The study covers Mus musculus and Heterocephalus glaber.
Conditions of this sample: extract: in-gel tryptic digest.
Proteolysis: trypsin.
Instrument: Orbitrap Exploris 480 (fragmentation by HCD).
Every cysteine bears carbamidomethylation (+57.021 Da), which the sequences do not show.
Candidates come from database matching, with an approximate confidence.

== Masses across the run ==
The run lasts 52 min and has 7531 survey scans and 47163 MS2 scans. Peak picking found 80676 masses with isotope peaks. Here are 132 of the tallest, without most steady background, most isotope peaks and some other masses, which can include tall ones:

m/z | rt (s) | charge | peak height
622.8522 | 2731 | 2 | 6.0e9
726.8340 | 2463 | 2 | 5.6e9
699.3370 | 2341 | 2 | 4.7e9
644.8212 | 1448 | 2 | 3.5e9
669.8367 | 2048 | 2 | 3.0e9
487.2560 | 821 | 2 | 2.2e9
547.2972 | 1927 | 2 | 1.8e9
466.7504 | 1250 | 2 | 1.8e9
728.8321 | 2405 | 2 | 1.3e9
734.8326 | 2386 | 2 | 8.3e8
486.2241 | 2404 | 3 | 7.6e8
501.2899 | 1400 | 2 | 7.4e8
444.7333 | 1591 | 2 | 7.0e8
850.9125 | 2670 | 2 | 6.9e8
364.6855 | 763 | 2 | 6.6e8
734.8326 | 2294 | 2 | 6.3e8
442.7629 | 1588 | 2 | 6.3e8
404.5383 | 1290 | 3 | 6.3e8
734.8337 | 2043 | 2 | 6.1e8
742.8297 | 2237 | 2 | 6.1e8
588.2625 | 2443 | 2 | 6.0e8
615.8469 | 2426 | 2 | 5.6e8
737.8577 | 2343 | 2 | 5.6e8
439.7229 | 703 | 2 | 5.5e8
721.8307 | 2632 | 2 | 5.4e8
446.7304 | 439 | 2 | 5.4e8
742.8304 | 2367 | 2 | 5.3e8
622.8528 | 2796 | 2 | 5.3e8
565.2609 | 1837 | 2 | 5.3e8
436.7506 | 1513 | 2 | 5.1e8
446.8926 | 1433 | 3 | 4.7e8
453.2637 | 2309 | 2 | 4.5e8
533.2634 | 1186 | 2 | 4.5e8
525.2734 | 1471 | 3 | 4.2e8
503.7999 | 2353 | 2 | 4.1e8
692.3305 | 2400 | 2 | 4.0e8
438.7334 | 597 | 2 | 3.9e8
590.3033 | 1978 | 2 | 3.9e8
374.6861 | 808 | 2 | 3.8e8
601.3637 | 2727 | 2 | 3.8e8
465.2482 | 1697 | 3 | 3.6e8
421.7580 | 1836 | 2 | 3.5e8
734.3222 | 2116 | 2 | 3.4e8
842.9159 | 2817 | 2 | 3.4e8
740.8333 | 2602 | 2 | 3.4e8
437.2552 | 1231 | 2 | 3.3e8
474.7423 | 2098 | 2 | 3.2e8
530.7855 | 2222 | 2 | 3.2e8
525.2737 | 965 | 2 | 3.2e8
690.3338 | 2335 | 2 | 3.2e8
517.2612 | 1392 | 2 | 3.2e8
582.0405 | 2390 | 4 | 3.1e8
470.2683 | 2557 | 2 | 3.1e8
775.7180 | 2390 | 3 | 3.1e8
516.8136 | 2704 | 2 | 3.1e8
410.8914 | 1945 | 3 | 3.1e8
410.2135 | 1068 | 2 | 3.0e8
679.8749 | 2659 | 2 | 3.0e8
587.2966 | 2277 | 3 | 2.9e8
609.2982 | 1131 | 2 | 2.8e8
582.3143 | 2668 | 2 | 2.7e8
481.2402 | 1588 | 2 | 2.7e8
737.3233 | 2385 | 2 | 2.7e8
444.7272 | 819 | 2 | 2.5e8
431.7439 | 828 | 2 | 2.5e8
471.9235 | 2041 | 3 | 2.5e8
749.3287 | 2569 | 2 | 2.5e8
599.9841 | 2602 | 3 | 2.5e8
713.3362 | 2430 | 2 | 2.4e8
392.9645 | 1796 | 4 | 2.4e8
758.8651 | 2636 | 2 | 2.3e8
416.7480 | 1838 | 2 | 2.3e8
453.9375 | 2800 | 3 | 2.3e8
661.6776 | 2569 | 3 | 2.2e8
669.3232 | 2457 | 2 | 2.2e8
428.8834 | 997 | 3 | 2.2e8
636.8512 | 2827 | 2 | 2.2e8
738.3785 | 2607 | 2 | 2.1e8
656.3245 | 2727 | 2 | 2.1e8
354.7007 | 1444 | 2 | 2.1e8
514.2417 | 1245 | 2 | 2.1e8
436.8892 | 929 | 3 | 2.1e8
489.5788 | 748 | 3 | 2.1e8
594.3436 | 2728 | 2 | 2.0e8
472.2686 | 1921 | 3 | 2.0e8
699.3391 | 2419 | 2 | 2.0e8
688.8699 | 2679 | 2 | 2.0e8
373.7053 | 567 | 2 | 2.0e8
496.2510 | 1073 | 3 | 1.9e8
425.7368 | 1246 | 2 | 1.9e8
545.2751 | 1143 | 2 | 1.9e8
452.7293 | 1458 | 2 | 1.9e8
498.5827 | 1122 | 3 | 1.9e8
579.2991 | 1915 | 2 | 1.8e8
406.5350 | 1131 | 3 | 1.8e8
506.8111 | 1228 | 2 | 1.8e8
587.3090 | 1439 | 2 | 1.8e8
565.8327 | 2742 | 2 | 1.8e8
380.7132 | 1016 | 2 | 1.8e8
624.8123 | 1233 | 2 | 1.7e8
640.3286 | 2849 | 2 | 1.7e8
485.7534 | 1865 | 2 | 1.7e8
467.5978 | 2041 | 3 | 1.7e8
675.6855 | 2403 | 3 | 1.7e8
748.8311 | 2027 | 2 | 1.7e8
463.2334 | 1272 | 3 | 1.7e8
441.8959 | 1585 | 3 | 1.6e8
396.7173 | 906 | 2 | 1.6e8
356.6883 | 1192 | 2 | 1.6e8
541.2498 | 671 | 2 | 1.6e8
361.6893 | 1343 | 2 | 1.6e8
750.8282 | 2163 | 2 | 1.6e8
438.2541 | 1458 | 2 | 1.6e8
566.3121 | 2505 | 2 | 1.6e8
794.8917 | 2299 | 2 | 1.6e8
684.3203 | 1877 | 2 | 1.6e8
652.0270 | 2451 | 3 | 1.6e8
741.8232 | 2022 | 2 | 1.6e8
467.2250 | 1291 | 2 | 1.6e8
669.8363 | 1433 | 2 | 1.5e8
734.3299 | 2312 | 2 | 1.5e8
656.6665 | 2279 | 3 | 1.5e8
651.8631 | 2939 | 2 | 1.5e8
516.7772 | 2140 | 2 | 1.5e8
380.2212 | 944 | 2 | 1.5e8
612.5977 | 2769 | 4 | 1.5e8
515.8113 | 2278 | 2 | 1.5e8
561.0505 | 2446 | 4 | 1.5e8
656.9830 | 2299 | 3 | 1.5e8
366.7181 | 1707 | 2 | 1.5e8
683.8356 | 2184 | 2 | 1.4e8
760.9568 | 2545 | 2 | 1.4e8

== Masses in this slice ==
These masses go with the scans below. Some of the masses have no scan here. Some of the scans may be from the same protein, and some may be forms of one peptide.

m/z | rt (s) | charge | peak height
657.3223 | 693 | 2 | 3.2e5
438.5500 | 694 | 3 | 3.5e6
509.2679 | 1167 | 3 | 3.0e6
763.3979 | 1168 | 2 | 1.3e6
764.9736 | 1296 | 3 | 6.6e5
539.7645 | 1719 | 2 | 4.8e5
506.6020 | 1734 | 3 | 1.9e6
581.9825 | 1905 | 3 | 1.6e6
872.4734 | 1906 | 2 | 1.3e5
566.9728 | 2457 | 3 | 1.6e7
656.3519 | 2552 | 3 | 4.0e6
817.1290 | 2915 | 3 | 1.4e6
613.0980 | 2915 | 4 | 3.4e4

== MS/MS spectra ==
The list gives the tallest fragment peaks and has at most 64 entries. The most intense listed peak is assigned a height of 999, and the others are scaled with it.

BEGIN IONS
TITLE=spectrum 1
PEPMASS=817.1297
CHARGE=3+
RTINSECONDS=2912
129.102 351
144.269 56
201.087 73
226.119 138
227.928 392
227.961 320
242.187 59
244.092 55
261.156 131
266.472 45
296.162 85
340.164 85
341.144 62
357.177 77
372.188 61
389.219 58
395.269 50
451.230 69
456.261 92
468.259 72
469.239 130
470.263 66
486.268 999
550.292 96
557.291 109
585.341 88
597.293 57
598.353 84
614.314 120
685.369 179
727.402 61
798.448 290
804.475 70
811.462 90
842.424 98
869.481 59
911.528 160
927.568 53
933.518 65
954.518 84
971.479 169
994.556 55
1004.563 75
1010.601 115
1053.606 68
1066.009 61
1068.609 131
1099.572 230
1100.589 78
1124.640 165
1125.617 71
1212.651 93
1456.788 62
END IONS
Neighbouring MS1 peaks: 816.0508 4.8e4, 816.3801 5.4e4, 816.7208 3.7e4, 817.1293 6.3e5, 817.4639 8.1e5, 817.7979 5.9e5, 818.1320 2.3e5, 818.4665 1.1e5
Peptide call: [+42.0106]-ASLKDQLIVNLLKEEQVPQNK
Est. probability: 99%
Matched peaks:
ion	m/z
y2	261.156
y3	389.219
y4	486.268
y5	585.341
y7	842.424
y8	971.479
y9	1099.572
y9++	550.292
y10	1212.651
y17++	1004.563
y18++	1068.609
b2	201.087
b5	557.291
b7	798.448
b8	911.528
b8++	456.261
b9	1010.601
b10	1124.640
b14++	804.475
y1-H2O	129.102
y3-NH3	372.188
y4-H2O	468.259
y4-NH3	469.239
b3-H2O	296.162
prec-NH3+++	811.462
PQ internal	226.119
LK internal	242.187
DQ internal	244.092
PQN internal	340.164
DQL internal	357.177
DQLI internal	470.263

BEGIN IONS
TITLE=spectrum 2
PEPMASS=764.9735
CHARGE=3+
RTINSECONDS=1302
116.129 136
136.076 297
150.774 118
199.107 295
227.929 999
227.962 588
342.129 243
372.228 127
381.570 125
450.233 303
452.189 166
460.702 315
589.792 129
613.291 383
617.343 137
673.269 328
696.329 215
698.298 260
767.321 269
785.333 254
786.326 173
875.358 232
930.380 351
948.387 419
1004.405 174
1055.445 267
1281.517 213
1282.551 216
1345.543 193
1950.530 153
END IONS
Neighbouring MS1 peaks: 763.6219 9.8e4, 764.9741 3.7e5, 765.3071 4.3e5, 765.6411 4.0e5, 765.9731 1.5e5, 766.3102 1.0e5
Peptide call: LM[+15.9949]DHGQSYPEDEDM[+15.9949]YSTRS
Est. probability: 90%
Matched peaks:
ion	m/z
y4	450.233
y5	613.291
y7	875.358
y8	1004.405
y11	1345.543
y11++	673.269
b6	698.298
b7	785.333
b8	948.387
b7-H2O	767.321
b8-H2O	930.380
PED internal	342.129
imm Y	136.076

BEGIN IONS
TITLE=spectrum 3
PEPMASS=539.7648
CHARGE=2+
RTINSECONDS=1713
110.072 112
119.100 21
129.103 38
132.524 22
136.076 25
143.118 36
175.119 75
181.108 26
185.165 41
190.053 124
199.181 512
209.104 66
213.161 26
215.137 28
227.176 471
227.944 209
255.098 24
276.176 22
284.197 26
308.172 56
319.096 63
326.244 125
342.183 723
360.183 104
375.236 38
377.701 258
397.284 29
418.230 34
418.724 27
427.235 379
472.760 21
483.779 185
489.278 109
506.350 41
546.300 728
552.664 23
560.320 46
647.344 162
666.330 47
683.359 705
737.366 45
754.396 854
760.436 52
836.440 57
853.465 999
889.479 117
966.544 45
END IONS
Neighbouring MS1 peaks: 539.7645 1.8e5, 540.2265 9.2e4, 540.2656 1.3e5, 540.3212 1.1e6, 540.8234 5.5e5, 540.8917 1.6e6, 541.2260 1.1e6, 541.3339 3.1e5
Peptide call: [+42.0106]-M[+15.9949]ELSASVQR
Est. probability: 90%
Matched peaks:
ion	m/z
y1	175.119
y4	489.278
y5	560.320
y6	647.344
y7	760.436
y8	889.479
b1	190.053
b2	319.096
b2-CH4SO	255.098

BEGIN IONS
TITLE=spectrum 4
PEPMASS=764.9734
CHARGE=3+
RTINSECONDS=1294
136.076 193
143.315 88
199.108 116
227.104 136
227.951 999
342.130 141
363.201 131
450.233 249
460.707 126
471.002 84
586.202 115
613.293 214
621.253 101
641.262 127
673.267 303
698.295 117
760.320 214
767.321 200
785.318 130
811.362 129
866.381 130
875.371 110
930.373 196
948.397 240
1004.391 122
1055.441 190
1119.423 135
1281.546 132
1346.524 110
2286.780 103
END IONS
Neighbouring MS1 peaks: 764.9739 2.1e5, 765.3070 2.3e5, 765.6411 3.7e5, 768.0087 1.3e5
Same precursor as scan 2 and at about the same time. Shared peaks include scan 2's b6, b7, b8, y4, y5, y7, y8 and y11++.
Peptide call: LM[+15.9949]DHGQSYPEDEDM[+15.9949]YSTRS
Est. probability: 99%
Matched peaks:
ion	m/z
y3	363.201
y4	450.233
y5	613.293
y6	760.320
y7	875.371
y8	1004.391
y9	1119.423
y11++	673.267
b6	698.295
b7	785.318
b8	948.397
y7-CH4SO	811.362
b7-H2O	767.321
b8-H2O	930.373
PE-CO internal	199.108
PE internal	227.104
PED internal	342.130
PEDED internal	586.202
imm Y	136.076

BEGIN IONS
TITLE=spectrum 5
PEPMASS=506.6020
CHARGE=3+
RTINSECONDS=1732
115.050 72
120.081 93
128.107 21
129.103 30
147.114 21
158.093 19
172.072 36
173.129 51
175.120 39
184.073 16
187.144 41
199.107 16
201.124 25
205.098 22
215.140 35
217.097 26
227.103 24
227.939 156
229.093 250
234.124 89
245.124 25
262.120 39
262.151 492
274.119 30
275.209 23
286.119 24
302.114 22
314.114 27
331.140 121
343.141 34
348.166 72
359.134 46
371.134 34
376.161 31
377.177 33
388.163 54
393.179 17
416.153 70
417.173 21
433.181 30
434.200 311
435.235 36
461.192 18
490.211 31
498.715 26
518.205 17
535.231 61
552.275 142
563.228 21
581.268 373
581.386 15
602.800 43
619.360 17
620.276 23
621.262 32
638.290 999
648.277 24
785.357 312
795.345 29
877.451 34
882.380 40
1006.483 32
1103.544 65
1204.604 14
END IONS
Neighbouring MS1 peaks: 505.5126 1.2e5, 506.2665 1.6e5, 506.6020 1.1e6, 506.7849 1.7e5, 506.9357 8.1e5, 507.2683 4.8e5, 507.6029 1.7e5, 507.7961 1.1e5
Peptide call: VTLTPEEEACLKK
Est. probability: 90%
Matched peaks:
ion	m/z
y1	147.114
y2	275.209
y5	619.360
y7	877.451
y8	1006.483
y9	1103.544
y9++	552.275
y10	1204.604
y10++	602.800
b2	201.124
y1-H2O	129.103
a2	173.129
Probable co-eluting peptide: GGNFGFGDSR [z=2] - b2 115.050, y1 175.120, b3 229.093, y2 262.151, b4 376.161, y3 377.177, b5 433.181, y4 434.200, y5 581.268, y6 638.290, y7 785.357

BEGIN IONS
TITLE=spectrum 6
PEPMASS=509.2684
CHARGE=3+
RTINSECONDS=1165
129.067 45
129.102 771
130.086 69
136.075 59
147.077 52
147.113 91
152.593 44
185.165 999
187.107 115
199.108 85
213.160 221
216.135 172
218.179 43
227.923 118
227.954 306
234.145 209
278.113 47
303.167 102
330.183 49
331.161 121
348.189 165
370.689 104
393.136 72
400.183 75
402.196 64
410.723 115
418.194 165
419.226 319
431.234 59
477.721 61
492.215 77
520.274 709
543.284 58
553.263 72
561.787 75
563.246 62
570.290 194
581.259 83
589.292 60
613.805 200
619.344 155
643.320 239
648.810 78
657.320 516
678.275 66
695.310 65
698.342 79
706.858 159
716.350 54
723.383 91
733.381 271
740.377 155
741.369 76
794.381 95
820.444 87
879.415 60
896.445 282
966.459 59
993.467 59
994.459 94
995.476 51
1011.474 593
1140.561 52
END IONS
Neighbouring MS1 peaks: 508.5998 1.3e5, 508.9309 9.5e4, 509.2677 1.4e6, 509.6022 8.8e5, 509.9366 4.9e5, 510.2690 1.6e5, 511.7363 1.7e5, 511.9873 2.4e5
Peptide call: IVSSKDYNVTANSK
Est. probability: 99%
Matched peaks:
ion	m/z
y1	147.113
y2	234.145
y3	348.189
y4	419.226
y5	520.274
y6	619.344
y7	733.381
y8	896.445
y9	1011.474
y10++	570.290
y11++	613.805
y12++	657.320
y13++	706.858
b2	213.160
y1-H2O	129.102
y1-NH3	130.086
y2-H2O	216.135
y3-NH3	331.161
y4-NH3	402.196
y8-NH3	879.415
y9-H2O	993.467
y9-NH3	994.459
y12-NH3++	648.810
y13-NH3++	698.342
a2	185.165
VS internal	187.107
YN internal	278.113
SSK internal	303.167
SSKD internal	418.194
imm Y	136.075

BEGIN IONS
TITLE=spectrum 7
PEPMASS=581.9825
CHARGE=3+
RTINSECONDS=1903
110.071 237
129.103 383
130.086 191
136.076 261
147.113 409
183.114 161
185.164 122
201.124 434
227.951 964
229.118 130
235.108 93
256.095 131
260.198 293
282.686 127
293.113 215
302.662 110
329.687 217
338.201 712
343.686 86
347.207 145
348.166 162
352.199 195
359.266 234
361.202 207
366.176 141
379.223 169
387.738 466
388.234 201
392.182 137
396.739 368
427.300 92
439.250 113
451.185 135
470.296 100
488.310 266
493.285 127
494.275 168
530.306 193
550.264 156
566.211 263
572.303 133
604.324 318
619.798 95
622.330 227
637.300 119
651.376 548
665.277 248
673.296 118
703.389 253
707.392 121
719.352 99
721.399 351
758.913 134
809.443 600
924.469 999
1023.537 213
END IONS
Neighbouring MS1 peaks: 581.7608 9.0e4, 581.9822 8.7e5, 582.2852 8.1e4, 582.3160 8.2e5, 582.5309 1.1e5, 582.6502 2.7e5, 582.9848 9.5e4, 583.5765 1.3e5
Peptide call: EVHKQVVDSAYEVIK
Est. probability: 99%
Matched peaks:
ion	m/z
y1	147.113
y2	260.198
y3	359.266
y4	488.310
y5	651.376
y7	809.443
y8	924.469
y9	1023.537
b2	229.118
b3	366.176
b4	494.275
b5	622.330
b6	721.399
b6++	361.202
y1-H2O	129.103
y1-NH3	130.086
y4-H2O	470.296
b3-H2O	348.166
b5-H2O	604.324
b5-H2O++	302.662
b6-H2O	703.389
b6-H2O++	352.199
a2	201.124
AY internal	235.108
YE internal	293.113
YEV internal	392.182
SAYE internal	451.185
imm H	110.071
imm Y	136.076

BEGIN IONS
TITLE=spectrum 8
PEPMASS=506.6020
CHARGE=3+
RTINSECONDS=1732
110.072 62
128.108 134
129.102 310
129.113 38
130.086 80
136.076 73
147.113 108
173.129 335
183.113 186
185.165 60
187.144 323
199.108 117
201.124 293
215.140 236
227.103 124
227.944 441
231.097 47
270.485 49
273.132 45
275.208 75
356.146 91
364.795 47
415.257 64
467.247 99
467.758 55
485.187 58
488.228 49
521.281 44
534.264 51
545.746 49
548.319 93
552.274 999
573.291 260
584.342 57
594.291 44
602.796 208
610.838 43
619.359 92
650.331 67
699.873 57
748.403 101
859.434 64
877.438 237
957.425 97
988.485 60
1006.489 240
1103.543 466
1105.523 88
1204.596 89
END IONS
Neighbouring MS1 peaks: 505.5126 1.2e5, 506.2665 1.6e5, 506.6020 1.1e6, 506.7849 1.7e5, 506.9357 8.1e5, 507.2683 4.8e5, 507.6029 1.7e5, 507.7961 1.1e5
Same precursor as scan 5 and at about the same time. Recurring here: scan 5's y2, y5, y7, y8, y9, y9++, y10 and y10++.
Peptide call: VTLTPEEEACLKK
Est. probability: 99%
Matched peaks:
ion	m/z
y1	147.113
y2	275.208
y4	548.319
y5	619.359
y6	748.403
y7	877.438
y8	1006.489
y9	1103.543
y9++	552.274
y10	1204.596
y10++	602.796
b2	201.124
b4	415.257
y1-H2O	129.102
y1-NH3	130.086
y7-H2O	859.434
y8-H2O	988.485
y10-NH3++	594.291
y11-H2O++	650.331
b2-H2O	183.113
a2	173.129
TL-CO internal	187.144
TP internal	199.108
TL internal	215.140
PE internal	227.103
PEE internal	356.146
PEEE internal	485.187

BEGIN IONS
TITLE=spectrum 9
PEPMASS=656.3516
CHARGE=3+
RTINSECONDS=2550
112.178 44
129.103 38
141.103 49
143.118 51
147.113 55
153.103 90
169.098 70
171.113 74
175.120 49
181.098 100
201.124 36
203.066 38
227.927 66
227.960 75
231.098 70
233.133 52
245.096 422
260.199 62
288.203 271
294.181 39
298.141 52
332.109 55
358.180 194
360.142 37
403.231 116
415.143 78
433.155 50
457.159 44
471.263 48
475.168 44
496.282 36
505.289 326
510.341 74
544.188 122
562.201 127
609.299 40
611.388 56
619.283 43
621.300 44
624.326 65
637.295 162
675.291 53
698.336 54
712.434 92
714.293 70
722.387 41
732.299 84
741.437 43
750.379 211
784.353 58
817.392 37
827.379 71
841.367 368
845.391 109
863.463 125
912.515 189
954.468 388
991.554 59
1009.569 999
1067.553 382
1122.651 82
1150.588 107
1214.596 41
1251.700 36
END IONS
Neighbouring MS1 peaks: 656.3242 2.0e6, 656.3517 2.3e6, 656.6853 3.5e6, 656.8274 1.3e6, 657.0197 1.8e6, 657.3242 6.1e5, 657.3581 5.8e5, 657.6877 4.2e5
Peptide call: LGISDETEIPAETTHILK
Est. probability: 99%
Matched peaks:
ion	m/z
y1	147.113
y2	260.199
y4	510.341
y5	611.388
y6	712.434
y8	912.515
y9	1009.569
y9++	505.289
y10	1122.651
y11	1251.700
b2	171.113
b8	845.391
y1-H2O	129.103
y9-H2O	991.554
y9-H2O++	496.282
b2-H2O	153.103
b7-H2O	698.336
b8-H2O	827.379
a2	143.118
a8	817.392
PAE internal	298.141
SDE internal	332.109
ETE internal	360.142
SDET internal	433.155
DETE internal	475.168
PAETTH internal	637.295

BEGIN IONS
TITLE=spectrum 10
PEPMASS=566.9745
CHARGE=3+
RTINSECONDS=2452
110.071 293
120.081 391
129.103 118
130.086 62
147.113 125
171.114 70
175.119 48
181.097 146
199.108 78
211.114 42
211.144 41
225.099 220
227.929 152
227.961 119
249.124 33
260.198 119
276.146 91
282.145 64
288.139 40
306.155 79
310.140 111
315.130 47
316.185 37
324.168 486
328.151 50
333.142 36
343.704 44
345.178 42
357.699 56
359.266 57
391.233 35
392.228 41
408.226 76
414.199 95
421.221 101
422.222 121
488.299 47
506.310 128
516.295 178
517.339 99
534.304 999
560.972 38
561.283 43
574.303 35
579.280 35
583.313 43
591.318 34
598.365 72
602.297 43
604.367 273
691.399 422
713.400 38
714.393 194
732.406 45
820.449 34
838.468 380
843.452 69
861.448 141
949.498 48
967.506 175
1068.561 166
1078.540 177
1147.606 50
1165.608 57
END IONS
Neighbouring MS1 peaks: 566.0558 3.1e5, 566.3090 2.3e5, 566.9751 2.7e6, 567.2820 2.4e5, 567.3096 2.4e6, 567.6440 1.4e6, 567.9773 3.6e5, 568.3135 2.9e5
Peptide call: HSVPLPTEFSSGTVIK
Est. probability: 99%
Matched peaks:
ion	m/z
y1	147.113
y2	260.198
y3	359.266
y5	517.339
y6	604.367
y7	691.399
y8	838.468
y9	967.506
y10	1068.561
y11	1165.608
y11++	583.313
b2	225.099
b3	324.168
b4	421.221
b4++	211.114
b5	534.304
b6++	316.185
b7	732.406
b8	861.448
y1-H2O	129.103
y1-NH3	130.086
y9-H2O	949.498
y11-H2O	1147.606
y11-H2O++	574.303
b3-H2O	306.155
b5-H2O	516.295
b7-H2O	714.393
b7-H2O++	357.699
b8-H2O++	422.222
a5	506.310
prec-H2O+++	560.972
PT-CO internal	171.114
PT-H2O internal	181.097
PT internal	199.108
PL internal	211.144
PTE-H2O internal	310.140
PTE internal	328.151
SSGT internal	333.142
SGTV internal	345.178
imm H	110.071
imm F	120.081

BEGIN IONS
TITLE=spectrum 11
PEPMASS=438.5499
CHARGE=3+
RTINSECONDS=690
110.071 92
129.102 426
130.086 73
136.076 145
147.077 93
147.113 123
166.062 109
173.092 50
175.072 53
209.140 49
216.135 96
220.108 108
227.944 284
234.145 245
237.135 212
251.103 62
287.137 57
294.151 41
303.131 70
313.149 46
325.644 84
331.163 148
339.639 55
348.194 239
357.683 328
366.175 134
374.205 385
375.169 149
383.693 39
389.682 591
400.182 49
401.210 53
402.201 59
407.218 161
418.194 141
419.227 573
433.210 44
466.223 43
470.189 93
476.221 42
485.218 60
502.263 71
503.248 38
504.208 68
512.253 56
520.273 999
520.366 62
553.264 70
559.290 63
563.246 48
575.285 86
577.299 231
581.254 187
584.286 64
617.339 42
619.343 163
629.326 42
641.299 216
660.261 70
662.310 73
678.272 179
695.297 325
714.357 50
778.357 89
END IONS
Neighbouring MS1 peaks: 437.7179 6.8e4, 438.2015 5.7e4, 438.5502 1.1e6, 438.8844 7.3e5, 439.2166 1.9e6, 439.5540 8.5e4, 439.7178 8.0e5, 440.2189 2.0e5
Compared with scan 6, the neutral mass is about 212.16 Da lighter. The peaks in common include scan 6's y1, y2, y3, y4, y5 and y6.
Peptide call: SSKDYNVTANSK
Est. probability: 99%
Matched peaks:
ion	m/z
y1	147.113
y2	234.145
y3	348.194
y4	419.227
y5	520.273
y6	619.343
b2	175.072
b4	418.194
b5	581.254
b6	695.297
y1-H2O	129.102
y1-NH3	130.086
y2-H2O	216.135
y3-NH3	331.163
y4-H2O	401.210
y4-NH3	402.201
y5-H2O	502.263
y5-NH3	503.248
b4-H2O	400.182
b5-H2O	563.246
b6-NH3	678.272
b6-NH3++	339.639
a2	147.077
a5	553.264
TA internal	173.092
TAN internal	287.137
imm Y	136.076

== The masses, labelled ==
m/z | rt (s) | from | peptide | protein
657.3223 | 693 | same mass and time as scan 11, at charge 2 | SSKDYNVTANSK | Ldha
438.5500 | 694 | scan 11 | SSKDYNVTANSK | Ldha
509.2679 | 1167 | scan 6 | IVSSKDYNVTANSK | Ldha
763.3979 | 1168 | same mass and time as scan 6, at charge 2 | IVSSKDYNVTANSK | Ldha
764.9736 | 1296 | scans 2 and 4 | LM[+15.9949]DHGQSYPEDEDM[+15.9949]YSTRS | Apool
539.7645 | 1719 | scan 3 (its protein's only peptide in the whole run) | [+42.0106]-M[+15.9949]ELSASVQR | COMMD3 (rests on one peptide)
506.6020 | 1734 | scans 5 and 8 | VTLTPEEEACLKK | Ldha
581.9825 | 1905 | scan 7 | EVHKQVVDSAYEVIK | Ldha
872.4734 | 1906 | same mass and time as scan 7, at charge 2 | EVHKQVVDSAYEVIK | Ldha
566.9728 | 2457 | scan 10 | HSVPLPTEFSSGTVIK | Apool
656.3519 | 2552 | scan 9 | LGISDETEIPAETTHILK | Apool
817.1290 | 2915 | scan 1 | [+42.0106]-ASLKDQLIVNLLKEEQVPQNK | Ldha
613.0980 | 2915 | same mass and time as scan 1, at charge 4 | [+42.0106]-ASLKDQLIVNLLKEEQVPQNK | Ldha

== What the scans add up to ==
- Scans 1, 5, 6, 7, 8 and 11: 5 peptides of L-lactate dehydrogenase (Ldha, G5AKA3, Heterocephalus glaber). These scans cover residues 2-22, 77-90, 229-243 and 306-318 of its 332 residues.
- Scans 2, 4, 9 and 10: 3 peptides of MICOS complex subunit (Apool, A0AAX6QLP6, Heterocephalus glaber). These scans cover residues 218-251 and 267-285 of its 285 residues.